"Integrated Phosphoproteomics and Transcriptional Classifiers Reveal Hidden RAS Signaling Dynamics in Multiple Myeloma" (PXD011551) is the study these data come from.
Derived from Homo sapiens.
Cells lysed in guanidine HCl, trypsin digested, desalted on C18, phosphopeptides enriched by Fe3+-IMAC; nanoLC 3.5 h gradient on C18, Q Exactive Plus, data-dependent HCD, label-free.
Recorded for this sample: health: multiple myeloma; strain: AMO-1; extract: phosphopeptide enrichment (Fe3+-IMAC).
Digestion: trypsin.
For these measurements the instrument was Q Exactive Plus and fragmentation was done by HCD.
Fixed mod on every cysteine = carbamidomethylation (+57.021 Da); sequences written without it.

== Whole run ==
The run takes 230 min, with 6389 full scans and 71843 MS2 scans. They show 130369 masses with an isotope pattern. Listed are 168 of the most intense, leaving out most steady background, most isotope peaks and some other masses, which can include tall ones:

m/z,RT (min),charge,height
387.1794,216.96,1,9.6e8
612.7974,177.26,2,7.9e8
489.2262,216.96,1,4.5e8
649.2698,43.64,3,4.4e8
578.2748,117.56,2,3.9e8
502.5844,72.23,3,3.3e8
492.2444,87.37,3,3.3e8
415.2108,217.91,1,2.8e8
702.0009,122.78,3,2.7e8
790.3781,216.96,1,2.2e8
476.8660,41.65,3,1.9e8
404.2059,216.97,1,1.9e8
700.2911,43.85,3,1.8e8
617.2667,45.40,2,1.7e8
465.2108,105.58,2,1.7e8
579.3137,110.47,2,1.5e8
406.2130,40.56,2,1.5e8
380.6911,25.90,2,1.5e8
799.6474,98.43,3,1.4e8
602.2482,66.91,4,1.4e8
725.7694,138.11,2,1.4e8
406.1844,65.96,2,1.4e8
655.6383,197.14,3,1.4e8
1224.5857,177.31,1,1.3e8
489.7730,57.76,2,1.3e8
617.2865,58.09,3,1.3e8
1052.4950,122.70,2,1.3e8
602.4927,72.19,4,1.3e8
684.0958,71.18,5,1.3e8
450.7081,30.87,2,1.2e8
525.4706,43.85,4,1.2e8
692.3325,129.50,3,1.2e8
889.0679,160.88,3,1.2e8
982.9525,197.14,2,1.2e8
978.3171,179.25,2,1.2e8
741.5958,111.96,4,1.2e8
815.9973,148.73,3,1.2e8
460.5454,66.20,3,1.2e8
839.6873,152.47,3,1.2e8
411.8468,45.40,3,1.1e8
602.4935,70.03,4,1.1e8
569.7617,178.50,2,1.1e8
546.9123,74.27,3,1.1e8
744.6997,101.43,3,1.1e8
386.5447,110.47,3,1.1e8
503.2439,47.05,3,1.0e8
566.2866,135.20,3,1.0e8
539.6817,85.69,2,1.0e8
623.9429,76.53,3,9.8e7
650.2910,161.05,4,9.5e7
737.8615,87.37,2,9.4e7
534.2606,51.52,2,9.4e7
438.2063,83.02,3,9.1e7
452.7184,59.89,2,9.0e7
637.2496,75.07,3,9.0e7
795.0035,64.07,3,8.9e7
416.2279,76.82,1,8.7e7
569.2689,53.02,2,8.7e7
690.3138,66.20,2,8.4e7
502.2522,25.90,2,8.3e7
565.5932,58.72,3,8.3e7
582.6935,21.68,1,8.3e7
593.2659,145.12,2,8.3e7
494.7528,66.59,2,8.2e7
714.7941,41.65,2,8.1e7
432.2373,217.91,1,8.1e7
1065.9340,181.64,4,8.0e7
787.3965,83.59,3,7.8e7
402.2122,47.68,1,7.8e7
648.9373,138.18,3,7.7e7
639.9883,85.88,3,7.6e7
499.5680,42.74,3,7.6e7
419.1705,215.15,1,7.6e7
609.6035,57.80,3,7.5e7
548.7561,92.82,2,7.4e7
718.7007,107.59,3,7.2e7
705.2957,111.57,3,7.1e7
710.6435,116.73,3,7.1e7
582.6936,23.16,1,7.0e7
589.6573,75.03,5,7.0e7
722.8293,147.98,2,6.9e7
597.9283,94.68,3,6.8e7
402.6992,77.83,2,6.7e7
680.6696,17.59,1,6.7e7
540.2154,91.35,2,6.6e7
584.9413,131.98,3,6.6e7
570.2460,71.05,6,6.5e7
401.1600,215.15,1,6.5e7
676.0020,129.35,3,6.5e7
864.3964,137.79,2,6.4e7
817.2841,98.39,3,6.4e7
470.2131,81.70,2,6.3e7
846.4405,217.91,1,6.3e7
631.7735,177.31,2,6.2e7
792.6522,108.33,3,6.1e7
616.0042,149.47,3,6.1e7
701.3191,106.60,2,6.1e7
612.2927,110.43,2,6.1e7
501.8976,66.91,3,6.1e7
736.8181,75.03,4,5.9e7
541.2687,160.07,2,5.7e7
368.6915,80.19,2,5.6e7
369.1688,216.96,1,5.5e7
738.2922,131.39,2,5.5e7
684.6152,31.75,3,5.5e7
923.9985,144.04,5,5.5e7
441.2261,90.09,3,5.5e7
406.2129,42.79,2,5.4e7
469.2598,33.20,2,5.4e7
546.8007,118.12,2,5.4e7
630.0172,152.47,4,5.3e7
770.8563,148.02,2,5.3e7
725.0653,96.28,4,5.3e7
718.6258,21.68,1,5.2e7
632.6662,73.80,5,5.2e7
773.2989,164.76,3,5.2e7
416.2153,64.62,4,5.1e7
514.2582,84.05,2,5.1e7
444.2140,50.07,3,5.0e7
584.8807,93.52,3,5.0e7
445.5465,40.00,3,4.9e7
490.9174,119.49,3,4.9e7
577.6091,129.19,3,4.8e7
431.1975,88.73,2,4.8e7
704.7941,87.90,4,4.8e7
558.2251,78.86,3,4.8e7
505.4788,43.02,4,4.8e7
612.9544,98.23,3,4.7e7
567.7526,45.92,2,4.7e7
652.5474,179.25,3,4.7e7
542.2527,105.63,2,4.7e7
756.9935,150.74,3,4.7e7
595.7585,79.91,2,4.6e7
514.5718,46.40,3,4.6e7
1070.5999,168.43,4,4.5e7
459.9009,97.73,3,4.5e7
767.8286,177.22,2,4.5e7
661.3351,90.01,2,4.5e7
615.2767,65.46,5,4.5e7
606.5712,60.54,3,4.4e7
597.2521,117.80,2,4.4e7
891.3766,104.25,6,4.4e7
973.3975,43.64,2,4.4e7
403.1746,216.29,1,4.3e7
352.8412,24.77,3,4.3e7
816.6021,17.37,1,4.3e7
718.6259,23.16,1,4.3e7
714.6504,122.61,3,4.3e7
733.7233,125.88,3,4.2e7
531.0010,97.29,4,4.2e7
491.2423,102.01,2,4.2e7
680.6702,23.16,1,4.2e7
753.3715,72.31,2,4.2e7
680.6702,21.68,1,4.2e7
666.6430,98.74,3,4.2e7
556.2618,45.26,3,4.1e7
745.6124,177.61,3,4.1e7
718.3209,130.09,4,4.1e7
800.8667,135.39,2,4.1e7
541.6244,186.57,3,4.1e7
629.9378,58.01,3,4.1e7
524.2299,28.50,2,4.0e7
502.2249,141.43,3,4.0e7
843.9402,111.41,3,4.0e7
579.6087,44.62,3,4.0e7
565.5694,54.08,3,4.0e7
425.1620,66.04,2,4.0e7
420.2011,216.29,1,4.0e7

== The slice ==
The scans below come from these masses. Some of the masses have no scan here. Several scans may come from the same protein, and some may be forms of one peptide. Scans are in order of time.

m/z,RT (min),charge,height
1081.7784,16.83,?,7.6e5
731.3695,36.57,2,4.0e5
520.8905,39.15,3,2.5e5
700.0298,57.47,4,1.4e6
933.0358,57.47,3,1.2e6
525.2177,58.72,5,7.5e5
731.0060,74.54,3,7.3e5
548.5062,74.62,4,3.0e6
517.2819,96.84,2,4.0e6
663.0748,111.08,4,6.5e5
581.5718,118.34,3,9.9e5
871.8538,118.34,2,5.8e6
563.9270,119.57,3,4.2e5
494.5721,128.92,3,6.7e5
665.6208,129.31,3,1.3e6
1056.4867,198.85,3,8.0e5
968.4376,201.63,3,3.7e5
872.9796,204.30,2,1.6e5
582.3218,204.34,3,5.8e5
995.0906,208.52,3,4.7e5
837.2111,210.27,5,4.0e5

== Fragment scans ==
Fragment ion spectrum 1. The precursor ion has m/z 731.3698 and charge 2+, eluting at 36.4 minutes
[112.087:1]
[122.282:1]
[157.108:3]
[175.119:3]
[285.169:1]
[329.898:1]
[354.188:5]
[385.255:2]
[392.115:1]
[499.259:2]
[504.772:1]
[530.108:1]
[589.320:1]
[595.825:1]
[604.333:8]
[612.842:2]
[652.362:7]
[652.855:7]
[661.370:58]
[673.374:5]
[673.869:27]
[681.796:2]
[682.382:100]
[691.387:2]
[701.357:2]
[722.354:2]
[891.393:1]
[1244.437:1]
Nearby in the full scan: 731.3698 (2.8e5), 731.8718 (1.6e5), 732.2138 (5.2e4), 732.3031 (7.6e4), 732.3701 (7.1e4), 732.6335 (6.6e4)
Candidate: unassigned

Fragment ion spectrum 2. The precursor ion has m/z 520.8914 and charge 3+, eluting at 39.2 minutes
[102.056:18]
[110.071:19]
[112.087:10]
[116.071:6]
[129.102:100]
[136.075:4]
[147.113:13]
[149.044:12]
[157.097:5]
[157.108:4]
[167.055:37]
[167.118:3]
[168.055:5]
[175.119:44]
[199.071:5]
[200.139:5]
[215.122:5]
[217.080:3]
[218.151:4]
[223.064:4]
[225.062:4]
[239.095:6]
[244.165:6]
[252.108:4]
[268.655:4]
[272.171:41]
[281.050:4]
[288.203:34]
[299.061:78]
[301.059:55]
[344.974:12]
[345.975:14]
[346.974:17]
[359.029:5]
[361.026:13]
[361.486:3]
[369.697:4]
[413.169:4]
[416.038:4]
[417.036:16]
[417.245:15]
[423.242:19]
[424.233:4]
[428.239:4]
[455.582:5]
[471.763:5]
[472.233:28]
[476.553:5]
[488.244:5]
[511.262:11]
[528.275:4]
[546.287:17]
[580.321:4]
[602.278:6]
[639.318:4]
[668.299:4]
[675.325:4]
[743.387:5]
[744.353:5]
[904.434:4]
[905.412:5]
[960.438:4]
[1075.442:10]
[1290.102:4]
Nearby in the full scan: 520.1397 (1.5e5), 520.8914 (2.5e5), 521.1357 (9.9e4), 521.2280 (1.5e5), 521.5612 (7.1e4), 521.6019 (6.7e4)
Candidate: KMKDTDS(ph)EEEIR, probability 85%; KMKDT(ph)DSEEEIR, probability 10%
Same sequence; the site is what is uncertain.
Source protein: Calmodulin-1 (CALM1, P0DP23)
Peak identities for the leading candidate: y1 at 175.12 | y2 at 288.20 | y3 at 417.25 | y4 at 546.29 | y5 at 675.33 | y1-H2O at 157.11 | y4-H2O at 528.28 | y6-H3PO4 at 744.35 | y9-H3PO4 at 1075.44 | y10-H3PO4++ at 602.28 | E immonium at 102.06 | R-NH3 immonium at 112.09

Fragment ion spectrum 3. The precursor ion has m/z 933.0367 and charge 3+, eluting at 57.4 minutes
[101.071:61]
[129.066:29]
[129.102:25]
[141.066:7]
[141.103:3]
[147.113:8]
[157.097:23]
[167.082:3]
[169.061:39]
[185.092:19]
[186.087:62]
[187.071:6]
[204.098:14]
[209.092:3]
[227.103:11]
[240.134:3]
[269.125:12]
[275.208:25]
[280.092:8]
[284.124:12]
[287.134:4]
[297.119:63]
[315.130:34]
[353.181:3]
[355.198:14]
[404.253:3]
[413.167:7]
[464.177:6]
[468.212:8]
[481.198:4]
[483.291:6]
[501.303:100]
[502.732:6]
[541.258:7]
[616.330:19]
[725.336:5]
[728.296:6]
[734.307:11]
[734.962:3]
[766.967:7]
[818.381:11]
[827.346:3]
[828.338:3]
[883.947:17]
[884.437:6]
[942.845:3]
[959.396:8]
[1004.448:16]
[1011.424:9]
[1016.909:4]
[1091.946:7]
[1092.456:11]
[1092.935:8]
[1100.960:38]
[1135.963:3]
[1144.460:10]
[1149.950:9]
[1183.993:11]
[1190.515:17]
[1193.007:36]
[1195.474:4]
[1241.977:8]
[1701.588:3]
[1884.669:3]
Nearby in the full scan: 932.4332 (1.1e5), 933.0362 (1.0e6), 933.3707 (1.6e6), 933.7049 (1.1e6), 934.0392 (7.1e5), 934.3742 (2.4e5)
Candidate: EGQPSPADEKGNDS(ph)DGEGESDDPEKK, probability 99%
Source protein: Vacuolar protein sorting-associated protein 4B (VPS4B, O75351)
Peak identities: y1 at 147.11 | y2 at 275.21 | y3 at 404.25 | y4 at 501.30 | y5 at 616.33 | y7 at 818.38 | y9 at 1004.45 | y9++ at 502.73 | y11 at 1190.52 | y15 at 1701.59 | y21++ at 1149.95 | y23++ at 1241.98 | b2 at 187.07 | b3 at 315.13 | y1-H2O at 129.10 | y4-H2O at 483.29 | y18-H3PO4++ at 959.40 | y19-H3PO4++ at 1016.91 | y21-H3PO4++ at 1100.96 | y22-H3PO4++ at 1144.46 | y23-H3PO4++ at 1193.01 | b2-H2O at 169.06 | b3-H2O at 297.12 | b5-H2O at 481.20 | a3 at 287.13 | int(PS-CO) at 157.10 | int(PS-H2O) at 167.08 | int(PS) at 185.09 | int(GQ) at 186.09 | int(PE-H2O) at 209.09 | int(PE) at 227.10 | int(PAD) at 284.12 | int(PSPA) at 353.18 | int(PEK) at 355.20 | int(PADE) at 413.17 | int(PADEK) at 541.26 | Q immonium at 101.07

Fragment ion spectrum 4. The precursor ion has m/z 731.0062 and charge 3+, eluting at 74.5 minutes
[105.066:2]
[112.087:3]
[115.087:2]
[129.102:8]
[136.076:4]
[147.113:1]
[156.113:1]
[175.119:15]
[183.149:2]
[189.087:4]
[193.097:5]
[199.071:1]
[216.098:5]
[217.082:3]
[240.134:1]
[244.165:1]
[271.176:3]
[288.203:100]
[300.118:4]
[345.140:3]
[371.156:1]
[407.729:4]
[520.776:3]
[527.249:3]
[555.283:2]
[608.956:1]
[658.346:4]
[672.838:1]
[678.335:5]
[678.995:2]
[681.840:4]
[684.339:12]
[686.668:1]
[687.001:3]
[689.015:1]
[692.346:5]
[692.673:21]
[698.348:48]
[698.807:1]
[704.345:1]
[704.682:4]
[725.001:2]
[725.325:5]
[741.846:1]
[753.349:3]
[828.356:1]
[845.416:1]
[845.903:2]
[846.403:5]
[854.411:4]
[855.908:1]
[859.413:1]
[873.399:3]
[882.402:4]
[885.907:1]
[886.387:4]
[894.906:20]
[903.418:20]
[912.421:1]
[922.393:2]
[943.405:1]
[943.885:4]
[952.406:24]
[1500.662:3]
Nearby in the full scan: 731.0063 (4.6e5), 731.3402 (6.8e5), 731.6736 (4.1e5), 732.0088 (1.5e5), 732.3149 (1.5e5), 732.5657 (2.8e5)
Candidate: GYSSNYRRS(ph)PERPTGDLR, probability 85%; something unlisted, probability 15%
Source protein: Zinc finger CCCH domain-containing protein 13 (ZC3H13, Q5T200)
Peak identities: y1 at 175.12 | y2 at 288.20 | y6 at 658.35 | y7++ at 407.73 | y9++ at 520.78 | b7 at 828.36 | b16++ at 952.41 | y2-NH3 at 271.18 | y10-H3PO4++ at 555.28 | b9-H3PO4++ at 527.25 | b15-H3PO4++ at 845.90 | b15-NH3++ at 886.39 | b16-H3PO4++ at 903.42 | b16-H2O++ at 943.41 | b16-NH3++ at 943.89 | a2 at 193.10 | parent-H3PO4+++ at 698.35 | parent-H2O+++ at 725.00 | parent-NH3+++ at 725.33 | int(PTGD) at 371.16 | R-NH3 immonium at 112.09 | Y immonium at 136.08

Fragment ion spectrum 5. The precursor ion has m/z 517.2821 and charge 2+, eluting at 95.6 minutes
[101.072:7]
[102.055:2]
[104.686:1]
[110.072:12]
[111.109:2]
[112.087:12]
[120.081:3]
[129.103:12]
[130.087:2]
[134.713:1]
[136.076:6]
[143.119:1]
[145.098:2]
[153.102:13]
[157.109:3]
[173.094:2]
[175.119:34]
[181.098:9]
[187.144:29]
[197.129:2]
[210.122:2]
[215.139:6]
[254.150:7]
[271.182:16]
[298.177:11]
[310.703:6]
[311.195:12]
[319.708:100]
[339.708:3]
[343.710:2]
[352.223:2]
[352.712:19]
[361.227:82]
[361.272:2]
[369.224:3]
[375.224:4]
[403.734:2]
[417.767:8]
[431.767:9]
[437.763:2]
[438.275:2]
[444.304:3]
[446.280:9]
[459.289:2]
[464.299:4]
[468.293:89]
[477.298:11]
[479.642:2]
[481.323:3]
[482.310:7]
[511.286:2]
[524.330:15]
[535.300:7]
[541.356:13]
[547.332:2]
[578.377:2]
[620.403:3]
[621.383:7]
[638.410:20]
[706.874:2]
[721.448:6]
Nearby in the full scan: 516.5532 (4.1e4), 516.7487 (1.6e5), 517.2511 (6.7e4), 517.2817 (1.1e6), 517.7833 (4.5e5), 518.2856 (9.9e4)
Candidate: TLT(ph)PPLRR, probability 99%
Source protein: Zinc finger CCCH domain-containing protein 13 (ZC3H13, Q5T200)
Peak identities: y1 at 175.12 | y3 at 444.30 | y4 at 541.36 | y4++ at 271.18 | y5 at 638.41 | y5++ at 319.71 | b2 at 215.14 | y1-H2O at 157.11 | y4-NH3 at 524.33 | y5-NH3 at 621.38 | y5-NH3++ at 311.20 | y6-H3PO4 at 721.45 | y6-H3PO4++ at 361.23 | y7-H3PO4++ at 417.77 | b2-H2O at 197.13 | b3-H3PO4 at 298.18 | a2 at 187.14 | parent-H3PO4++ at 468.29 | int(PPLR) at 464.30 | R-NH3 immonium at 112.09

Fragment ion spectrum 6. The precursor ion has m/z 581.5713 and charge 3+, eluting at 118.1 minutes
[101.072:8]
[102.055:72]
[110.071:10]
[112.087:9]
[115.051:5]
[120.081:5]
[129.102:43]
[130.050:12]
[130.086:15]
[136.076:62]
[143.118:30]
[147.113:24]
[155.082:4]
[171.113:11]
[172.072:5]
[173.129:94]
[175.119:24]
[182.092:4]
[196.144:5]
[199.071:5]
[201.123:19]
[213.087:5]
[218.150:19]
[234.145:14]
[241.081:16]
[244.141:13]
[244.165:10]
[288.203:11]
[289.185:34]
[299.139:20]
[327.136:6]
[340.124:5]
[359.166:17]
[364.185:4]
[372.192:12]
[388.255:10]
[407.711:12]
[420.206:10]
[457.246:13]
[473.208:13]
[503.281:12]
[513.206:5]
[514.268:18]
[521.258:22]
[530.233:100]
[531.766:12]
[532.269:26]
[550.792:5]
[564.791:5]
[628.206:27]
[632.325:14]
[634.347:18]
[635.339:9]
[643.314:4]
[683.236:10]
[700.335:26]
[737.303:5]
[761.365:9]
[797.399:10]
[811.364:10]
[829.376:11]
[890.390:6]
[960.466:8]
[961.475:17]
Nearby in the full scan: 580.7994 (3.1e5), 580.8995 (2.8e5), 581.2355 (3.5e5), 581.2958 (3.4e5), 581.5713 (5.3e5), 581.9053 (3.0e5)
Candidate: QALDS(ph)EEEEEDVAAK, probability 99%
Source protein: Reticulophagy regulator 2 (RETREG2, Q8NC44)
Peak identities: y1 at 147.11 | y2 at 218.15 | y3 at 289.19 | y4 at 388.26 | y5 at 503.28 | y6 at 632.33 | y7 at 761.37 | y1-H2O at 129.10 | y1-NH3 at 130.09 | y2-NH3 at 201.12 | b2-H2O at 182.09 | a1 at 101.07 | E immonium at 102.06

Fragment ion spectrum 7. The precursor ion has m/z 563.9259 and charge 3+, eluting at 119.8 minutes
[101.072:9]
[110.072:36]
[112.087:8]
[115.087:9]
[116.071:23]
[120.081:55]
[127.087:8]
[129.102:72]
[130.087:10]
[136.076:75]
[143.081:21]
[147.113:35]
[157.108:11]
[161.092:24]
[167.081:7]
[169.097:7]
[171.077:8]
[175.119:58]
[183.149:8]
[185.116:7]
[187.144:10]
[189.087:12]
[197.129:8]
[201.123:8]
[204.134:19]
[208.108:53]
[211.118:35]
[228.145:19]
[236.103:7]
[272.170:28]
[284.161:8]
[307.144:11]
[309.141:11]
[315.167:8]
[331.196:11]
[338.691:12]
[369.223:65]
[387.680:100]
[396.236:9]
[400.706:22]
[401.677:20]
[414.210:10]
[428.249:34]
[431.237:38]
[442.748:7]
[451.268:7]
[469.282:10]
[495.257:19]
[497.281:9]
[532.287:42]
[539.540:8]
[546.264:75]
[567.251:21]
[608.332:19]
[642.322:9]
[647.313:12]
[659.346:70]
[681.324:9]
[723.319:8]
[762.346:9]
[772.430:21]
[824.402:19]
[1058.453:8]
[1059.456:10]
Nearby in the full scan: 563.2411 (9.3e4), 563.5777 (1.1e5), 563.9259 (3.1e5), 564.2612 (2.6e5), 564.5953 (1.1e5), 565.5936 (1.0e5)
Candidate: KTS(ph)AVSS(ph)PLLDQQR, probability 45%; KT(ph)SAVSS(ph)PLLDQQR, probability 20%; KTS(ph)AVS(ph)SPLLDQQR, probability 15%; KT(ph)SAVS(ph)SPLLDQQR, probability 10%
Same sequence; the site is what is uncertain.
Source protein: Zinc finger CCCH domain-containing protein 13 (ZC3H13, Q5T200)
Peak identities for the leading candidate: y1 at 175.12 | y3 at 431.24 | y4 at 546.26 | y5 at 659.35 | y6 at 772.43 | y11++ at 647.31 | b5 at 567.25 | y1-H2O at 157.11 | y3-NH3 at 414.21 | y5-NH3 at 642.32 | Q immonium at 101.07 | R-NH3 immonium at 112.09

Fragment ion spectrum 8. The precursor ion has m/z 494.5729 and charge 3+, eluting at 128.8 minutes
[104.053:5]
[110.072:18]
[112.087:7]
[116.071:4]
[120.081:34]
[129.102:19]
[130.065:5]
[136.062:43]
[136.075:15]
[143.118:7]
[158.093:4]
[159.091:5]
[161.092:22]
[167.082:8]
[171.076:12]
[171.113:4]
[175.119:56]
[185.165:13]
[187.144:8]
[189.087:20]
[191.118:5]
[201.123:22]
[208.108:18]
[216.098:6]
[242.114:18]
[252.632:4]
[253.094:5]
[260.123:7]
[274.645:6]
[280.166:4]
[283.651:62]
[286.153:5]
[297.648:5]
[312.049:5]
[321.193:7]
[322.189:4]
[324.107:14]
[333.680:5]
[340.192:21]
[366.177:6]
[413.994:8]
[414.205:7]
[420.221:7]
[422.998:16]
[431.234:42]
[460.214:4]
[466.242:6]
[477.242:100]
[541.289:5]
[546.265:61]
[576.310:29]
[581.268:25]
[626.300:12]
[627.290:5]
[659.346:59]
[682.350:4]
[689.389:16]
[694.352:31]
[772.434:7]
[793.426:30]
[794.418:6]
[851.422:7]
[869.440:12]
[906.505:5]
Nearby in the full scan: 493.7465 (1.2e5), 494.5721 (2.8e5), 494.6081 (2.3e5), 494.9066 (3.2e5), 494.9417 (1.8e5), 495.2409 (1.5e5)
Candidate: TSAVSS(ph)PLLDQQR, probability 70%; TSAVS(ph)SPLLDQQR, probability 25%
Same sequence; the site is what is uncertain.
Source protein: Zinc finger CCCH domain-containing protein 13 (ZC3H13, Q5T200)
Peak identities for the leading candidate: y1 at 175.12 | y3 at 431.23 | y4 at 546.27 | y5 at 659.35 | y6 at 772.43 | b2 at 189.09 | b3 at 260.12 | y1-NH3 at 158.09 | y2-NH3 at 286.15 | y3-NH3 at 414.21 | b2-H2O at 171.08 | b3-H2O at 242.11 | a2 at 161.09 | R-NH3 immonium at 112.09
Probably mixed in: SQIHDIVLVGGSTR (3+, m/z 494.61): b2 at 216.10 | y4 at 420.22 | b4 at 466.24 | y5 at 477.24 | y6 at 576.31 | b5 at 581.27 | y7 at 689.39 | b6 at 694.35 | b8 at 906.51

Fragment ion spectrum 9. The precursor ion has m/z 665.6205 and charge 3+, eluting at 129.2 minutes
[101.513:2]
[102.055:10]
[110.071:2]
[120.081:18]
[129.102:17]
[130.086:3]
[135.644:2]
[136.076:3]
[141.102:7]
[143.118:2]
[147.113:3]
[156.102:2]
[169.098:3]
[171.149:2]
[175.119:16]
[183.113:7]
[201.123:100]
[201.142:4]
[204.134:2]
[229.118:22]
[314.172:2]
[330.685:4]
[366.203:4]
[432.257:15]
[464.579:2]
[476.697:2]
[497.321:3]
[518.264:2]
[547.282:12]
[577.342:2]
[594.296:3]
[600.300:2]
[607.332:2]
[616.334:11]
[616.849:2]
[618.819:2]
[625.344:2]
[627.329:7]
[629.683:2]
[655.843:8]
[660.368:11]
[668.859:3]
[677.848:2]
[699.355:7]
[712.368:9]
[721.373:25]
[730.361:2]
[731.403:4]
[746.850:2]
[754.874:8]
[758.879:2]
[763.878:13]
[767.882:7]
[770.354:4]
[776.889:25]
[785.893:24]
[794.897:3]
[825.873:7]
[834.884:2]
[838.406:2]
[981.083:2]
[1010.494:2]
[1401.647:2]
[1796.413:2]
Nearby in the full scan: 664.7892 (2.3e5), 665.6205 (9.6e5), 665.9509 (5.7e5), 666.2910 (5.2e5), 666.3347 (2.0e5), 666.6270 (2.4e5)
Candidate: DLES(ph)TSRDS(ph)LALDKER, probability 30%; DLES(ph)TS(ph)RDSLALDKER, probability 20%; DLESTS(ph)RDS(ph)LALDKER, probability 10%; DLES(ph)T(ph)SRDSLALDKER, probability 10%; something unlisted, probability 30%
Same sequence; the site is what is uncertain.
Source protein: Zinc finger CCCH domain-containing protein 13 (ZC3H13, Q5T200), if the peptide is right
Peak identities for the leading candidate: y1 at 175.12 | y3 at 432.26 | y4 at 547.28 | y5 at 660.37 | y5++ at 330.69 | y6 at 731.40 | y6++ at 366.20 | b2 at 229.12 | y13-H3PO4++ at 770.35 | y14-H3PO4++ at 834.88 | a2 at 201.12 | E immonium at 102.06

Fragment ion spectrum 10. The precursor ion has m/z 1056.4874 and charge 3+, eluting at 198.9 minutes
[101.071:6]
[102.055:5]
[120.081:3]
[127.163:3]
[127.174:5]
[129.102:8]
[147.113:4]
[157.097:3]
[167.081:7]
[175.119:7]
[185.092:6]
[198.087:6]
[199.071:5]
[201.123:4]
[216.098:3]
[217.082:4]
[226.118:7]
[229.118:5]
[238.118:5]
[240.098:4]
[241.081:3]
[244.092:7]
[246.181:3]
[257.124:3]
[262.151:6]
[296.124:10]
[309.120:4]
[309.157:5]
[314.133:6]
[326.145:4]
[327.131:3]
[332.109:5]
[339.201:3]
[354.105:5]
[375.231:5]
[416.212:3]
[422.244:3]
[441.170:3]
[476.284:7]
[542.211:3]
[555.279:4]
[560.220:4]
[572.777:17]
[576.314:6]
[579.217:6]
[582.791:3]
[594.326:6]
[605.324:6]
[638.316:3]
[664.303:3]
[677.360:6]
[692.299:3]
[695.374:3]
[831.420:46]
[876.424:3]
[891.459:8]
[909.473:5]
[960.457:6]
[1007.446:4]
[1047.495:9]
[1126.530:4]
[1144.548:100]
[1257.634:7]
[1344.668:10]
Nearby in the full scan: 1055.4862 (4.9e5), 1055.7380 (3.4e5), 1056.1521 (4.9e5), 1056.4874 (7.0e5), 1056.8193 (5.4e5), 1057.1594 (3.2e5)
Candidate: ATT(ph)PQLTDVSEDLDQQSLPSEPEETLSR isolated at M+1, probability 70%; AT(ph)TPQLTDVSEDLDQQSLPSEPEETLSR isolated at M+1, probability 25%
Same sequence; the site is what is uncertain.
Source protein: Reticulophagy regulator 2 (RETREG2, Q8NC44)
Peak identities for the leading candidate: y1 at 175.12 | y2 at 262.15 | y3 at 375.23 | y4 at 476.28 | y5 at 605.32 | y7 at 831.42 | y7++ at 416.21 | y8 at 960.46 | y9 at 1047.50 | y10 at 1144.55 | y10++ at 572.78 | y11 at 1257.63 | y12 at 1344.67 | b3 at 354.11 | b5 at 579.22 | b6 at 692.30 | b9 at 1007.45 | y10-H2O at 1126.53 | b6-H3PO4 at 594.33 | b7-H3PO4 at 695.37 | b9-H3PO4 at 909.47 | a6 at 664.30 | int(PS-CO) at 157.10 | int(PS-H2O) at 167.08 | int(PS) at 185.09 | int(QS-H2O) at 198.09 | int(TD-H2O) at 199.07 | int(SL) at 201.12 | int(QS) at 216.10 | int(TD) at 217.08 | int(PQ) at 226.12 | int(DL) at 229.12 | int(DQ) at 244.09 | int(QQ) at 257.12 | int(PSE-H2O) at 296.12 | int(PSE) at 314.13 | int(SED) at 332.11 | int(PQL) at 339.20 | int(PQLTD) at 555.28 | Q immonium at 101.07 | E immonium at 102.06

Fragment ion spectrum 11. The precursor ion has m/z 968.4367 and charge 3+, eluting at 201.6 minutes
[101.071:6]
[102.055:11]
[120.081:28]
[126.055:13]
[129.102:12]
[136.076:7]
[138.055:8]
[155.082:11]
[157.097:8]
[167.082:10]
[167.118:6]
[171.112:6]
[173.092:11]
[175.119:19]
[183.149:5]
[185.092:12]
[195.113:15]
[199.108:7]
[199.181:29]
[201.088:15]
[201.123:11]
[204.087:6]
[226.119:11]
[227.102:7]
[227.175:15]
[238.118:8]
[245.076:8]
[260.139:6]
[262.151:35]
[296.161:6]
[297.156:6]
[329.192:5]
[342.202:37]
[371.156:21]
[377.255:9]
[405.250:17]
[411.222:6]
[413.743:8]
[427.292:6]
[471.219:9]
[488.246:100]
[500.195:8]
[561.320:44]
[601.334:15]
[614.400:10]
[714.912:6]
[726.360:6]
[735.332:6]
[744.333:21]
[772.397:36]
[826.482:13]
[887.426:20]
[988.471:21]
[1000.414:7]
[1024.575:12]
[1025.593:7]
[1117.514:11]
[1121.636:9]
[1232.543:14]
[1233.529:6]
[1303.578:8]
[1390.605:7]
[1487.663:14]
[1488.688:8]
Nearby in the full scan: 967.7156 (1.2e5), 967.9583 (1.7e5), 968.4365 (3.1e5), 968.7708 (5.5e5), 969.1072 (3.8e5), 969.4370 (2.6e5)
Candidate: LLDLSDS(ph)TSVASFPSADETDGNLPESR, probability 25%; LLDLSDSTSVAS(ph)FPSADETDGNLPESR, probability 25%; LLDLS(ph)DSTSVASFPSADETDGNLPESR, probability 20%; LLDLSDSTS(ph)VASFPSADETDGNLPESR, probability 20%
Same sequence; the site is what is uncertain.
Source protein: Rho-associated protein kinase 1 (ROCK1, Q13464)
Peak identities for the leading candidate: y1 at 175.12 | y2 at 262.15 | y4 at 488.25 | y5 at 601.33 | y7 at 772.40 | y8 at 887.43 | y9 at 988.47 | y10 at 1117.51 | y11 at 1232.54 | y12 at 1303.58 | y13 at 1390.61 | y14 at 1487.66 | y14++ at 744.33 | b2 at 227.18 | b3 at 342.20 | y4-NH3 at 471.22 | y14-H2O++ at 735.33 | b7-H3PO4 at 726.36 | a2 at 199.18 | int(PS-CO) at 157.10 | int(PS-H2O) at 167.08 | int(VA) at 171.11 | int(PS) at 185.09 | int(PE-CO) at 199.11 | int(LS) at 201.12 | int(PE) at 227.10 | int(DE) at 245.08 | int(PSAD) at 371.16 | E immonium at 102.06 | F immonium at 120.08

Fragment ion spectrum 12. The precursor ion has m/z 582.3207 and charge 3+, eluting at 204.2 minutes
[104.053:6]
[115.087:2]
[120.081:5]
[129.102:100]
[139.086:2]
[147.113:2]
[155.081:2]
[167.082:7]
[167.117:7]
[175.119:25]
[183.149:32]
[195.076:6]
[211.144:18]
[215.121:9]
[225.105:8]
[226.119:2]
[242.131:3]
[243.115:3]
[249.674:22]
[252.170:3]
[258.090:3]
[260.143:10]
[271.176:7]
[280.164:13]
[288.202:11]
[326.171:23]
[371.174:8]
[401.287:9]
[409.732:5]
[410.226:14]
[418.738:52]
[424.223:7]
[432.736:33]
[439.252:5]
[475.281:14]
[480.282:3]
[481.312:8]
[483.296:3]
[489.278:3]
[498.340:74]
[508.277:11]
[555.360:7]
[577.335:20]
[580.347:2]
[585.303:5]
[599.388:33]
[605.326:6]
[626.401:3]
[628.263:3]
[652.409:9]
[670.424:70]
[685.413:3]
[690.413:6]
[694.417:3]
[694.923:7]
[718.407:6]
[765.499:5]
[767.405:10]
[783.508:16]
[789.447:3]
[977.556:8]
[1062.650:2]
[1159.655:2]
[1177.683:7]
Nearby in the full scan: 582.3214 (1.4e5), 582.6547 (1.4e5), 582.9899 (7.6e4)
Candidate: KMPLDLS(ph)PLATPIIR, probability 99%
Source protein: Cyclic AMP-dependent transcription factor ATF-2 (ATF2, P15336)
Peak identities: y1 at 175.12 | y2 at 288.20 | y3 at 401.29 | y4 at 498.34 | y4++ at 249.67 | y5 at 599.39 | y6 at 670.42 | y7 at 783.51 | b2 at 260.14 | b5 at 585.30 | y2-NH3 at 271.18 | y4-NH3 at 481.31 | y6-H2O at 652.41 | y7-H2O at 765.50 | y11-H3PO4 at 1177.68 | y13-H3PO4++ at 694.42 | b2-H2O at 242.13 | b2-NH3 at 243.12 | b7-H3PO4 at 767.41 | b8-H3PO4++ at 432.74 | b9-H3PO4 at 977.56 | b9-H3PO4++ at 489.28 | int(PL-CO) at 183.15 | int(PL) at 211.14 | int(PLD) at 326.17 | int(PLDL) at 439.25 | int(PLATP) at 480.28 | M immonium at 104.05

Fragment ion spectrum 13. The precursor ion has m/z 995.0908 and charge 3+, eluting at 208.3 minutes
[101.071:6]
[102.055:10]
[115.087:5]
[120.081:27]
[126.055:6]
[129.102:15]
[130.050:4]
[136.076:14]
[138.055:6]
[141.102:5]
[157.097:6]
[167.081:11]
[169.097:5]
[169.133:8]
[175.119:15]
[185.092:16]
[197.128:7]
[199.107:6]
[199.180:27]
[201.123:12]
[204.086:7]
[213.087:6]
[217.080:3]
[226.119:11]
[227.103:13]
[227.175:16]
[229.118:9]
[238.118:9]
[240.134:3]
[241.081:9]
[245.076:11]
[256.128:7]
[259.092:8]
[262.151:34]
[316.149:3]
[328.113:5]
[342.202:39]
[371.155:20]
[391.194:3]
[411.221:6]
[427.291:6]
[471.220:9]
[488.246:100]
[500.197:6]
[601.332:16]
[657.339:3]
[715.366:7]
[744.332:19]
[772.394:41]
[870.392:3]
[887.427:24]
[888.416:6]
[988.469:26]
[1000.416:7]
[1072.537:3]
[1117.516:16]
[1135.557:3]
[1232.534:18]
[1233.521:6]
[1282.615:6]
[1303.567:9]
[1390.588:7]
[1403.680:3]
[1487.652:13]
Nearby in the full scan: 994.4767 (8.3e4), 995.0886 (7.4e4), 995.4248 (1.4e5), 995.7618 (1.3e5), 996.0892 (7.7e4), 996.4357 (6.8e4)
Candidate: LLDLSDS(ph)TSVAS(ph)FPSADETDGNLPESR, probability 25%; LLDLSDSTS(ph)VAS(ph)FPSADETDGNLPESR, probability 20%; LLDLSDS(ph)TS(ph)VASFPSADETDGNLPESR, probability 15%; LLDLSDST(ph)SVAS(ph)FPSADETDGNLPESR, probability 10%; something unlisted, probability 30%
Same sequence; the site is what is uncertain.
Source protein: Rho-associated protein kinase 1 (ROCK1, Q13464), if the peptide is right
Peak identities for the leading candidate: y1 at 175.12 | y2 at 262.15 | y3 at 391.19 | y4 at 488.25 | y5 at 601.33 | y6 at 715.37 | y7 at 772.39 | y8 at 887.43 | y9 at 988.47 | y10 at 1117.52 | y11 at 1232.53 | y12 at 1303.57 | y13 at 1390.59 | y14 at 1487.65 | y14++ at 744.33 | b2 at 227.18 | b3 at 342.20 | b6 at 657.34 | y4-NH3 at 471.22 | y8-NH3 at 870.39 | a2 at 199.18 | int(PS-CO) at 157.10 | int(PS-H2O) at 167.08 | int(PS) at 185.09 | int(PE-CO) at 199.11 | int(LS) at 201.12 | int(TD) at 217.08 | int(PE) at 227.10 | int(LD) at 229.12 | int(PSA-H2O) at 238.12 | int(DE) at 245.08 | int(PSA) at 256.13 | int(DLS) at 316.15 | int(PSAD) at 371.16 | int(PSADE) at 500.20 | E immonium at 102.06 | F immonium at 120.08

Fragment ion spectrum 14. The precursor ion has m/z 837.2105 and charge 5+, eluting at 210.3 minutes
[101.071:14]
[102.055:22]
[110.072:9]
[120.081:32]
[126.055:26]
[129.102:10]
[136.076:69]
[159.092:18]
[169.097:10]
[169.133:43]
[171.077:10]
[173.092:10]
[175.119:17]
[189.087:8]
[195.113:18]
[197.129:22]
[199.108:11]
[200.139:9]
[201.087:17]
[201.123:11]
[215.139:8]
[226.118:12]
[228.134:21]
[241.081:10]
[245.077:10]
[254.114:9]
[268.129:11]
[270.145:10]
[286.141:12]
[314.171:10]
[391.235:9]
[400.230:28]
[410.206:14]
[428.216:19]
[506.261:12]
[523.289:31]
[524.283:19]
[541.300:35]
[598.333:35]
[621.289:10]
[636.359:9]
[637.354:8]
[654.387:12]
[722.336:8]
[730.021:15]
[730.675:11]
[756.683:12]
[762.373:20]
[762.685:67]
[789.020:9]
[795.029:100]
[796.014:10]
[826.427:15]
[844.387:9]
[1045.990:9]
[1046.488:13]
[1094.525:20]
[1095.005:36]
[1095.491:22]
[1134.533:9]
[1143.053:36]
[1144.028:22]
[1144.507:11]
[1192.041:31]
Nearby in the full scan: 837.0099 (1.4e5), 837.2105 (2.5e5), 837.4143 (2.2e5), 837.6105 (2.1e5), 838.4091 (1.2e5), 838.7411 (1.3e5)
Candidate: EALNIIGDISTSTVSTPVPPPVDDTWLQSASSHS(ph)PTPQR isolated at M+1, probability 40%; EALNIIGDISTSTVSTPVPPPVDDTWLQS(ph)ASSHSPTPQR isolated at M+1, probability 15%; EALNIIGDISTSTVSTPVPPPVDDTWLQSASS(ph)HSPTPQR isolated at M+1, probability 15%; EALNIIGDISTSTVSTPVPPPVDDTWLQSAS(ph)SHSPTPQR isolated at M+1, probability 15%; something unlisted, probability 15%
Same sequence; the site is what is uncertain.
Source protein: Dynamin-2 (DNM2, P50570), if the peptide is right
Peak identities for the leading candidate: y1 at 175.12 | y3 at 400.23 | y5 at 598.33 | y19++ at 1095.01 | y20+++ at 762.69 | y21++ at 1192.04 | y21+++ at 795.03 | b2 at 201.09 | b3 at 314.17 | b4 at 428.22 | b5 at 541.30 | b6 at 654.39 | b8 at 826.43 | y19-H3PO4++ at 1045.99 | y20-H3PO4++ at 1094.53 | y21-H3PO4++ at 1143.05 | b4-H2O at 410.21 | b5-H2O at 523.29 | b6-H2O at 636.36 | b6-NH3 at 637.35 | a1 at 102.06 | a2 at 173.09 | int(PV-CO) at 169.13 | int(ST-H2O) at 171.08 | int(ST) at 189.09 | int(PP) at 195.11 | int(PV) at 197.13 | int(TP) at 199.11 | int(LN-CO) at 200.14 | int(IS) at 201.12 | int(PQ) at 226.12 | int(LN) at 228.13 | int(IGD) at 286.14 | int(PVPP) at 391.24 | int(PPPVD) at 506.26 | int(PPPVDD) at 621.29 | Q immonium at 101.07 | H immonium at 110.07 | W immonium at 159.09 | y19-H3PO4++ iso1 at 1046.49

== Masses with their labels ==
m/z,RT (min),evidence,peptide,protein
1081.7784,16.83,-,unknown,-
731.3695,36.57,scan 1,unknown,-
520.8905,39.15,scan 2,KMKDTDS(ph)EEEIR (site uncertain),CALM1
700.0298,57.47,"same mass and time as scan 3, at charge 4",EGQPSPADEKGNDS(ph)DGEGESDDPEKK,VPS4B
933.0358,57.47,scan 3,EGQPSPADEKGNDS(ph)DGEGESDDPEKK,VPS4B
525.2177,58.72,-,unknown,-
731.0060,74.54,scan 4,GYSSNYRRS(ph)PERPTGDLR,ZC3H13
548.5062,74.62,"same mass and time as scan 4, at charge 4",GYSSNYRRS(ph)PERPTGDLR,ZC3H13
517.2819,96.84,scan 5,TLT(ph)PPLRR,ZC3H13
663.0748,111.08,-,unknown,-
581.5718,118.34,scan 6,QALDS(ph)EEEEEDVAAK,RETREG2
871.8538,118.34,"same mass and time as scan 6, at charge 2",QALDS(ph)EEEEEDVAAK,RETREG2
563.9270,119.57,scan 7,KTS(ph)AVSS(ph)PLLDQQR (site uncertain),ZC3H13
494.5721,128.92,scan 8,TSAVSS(ph)PLLDQQR (site uncertain),ZC3H13
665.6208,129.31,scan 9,DLES(ph)TSRDS(ph)LALDKER (only a guess),"ZC3H13, if the peptide is right"
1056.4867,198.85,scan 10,ATT(ph)PQLTDVSEDLDQQSLPSEPEETLSR isolated at M+1 (site uncertain),RETREG2
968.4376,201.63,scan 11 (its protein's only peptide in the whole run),LLDLSDS(ph)TSVASFPSADETDGNLPESR (site uncertain),ROCK1 (rests on one peptide)
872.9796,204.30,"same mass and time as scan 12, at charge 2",KMPLDLS(ph)PLATPIIR,ATF2
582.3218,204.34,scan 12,KMPLDLS(ph)PLATPIIR,ATF2
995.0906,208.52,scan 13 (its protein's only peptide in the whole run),LLDLSDS(ph)TSVAS(ph)FPSADETDGNLPESR (only a guess),"ROCK1, if the peptide is right (rests on one peptide)"
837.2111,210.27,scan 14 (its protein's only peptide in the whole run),EALNIIGDISTSTVSTPVPPPVDDTWLQSASSHS(ph)PTPQR isolated at M+1 (only a guess),"DNM2, if the peptide is right (rests on one peptide)"

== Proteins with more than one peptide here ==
- Scans 4, 5, 7 and 8: 4 peptides of Zinc finger CCCH domain-containing protein 13 (ZC3H13, Q5T200). These scans cover residues 69-86, 236-249 and 362-369 of its 1668 residues. Scan 9 may belong here too.
- Scans 6 and 10: 2 peptides of Reticulophagy regulator 2 (RETREG2, Q8NC44). These scans cover residues 328-355 and 381-395 of its 543 residues.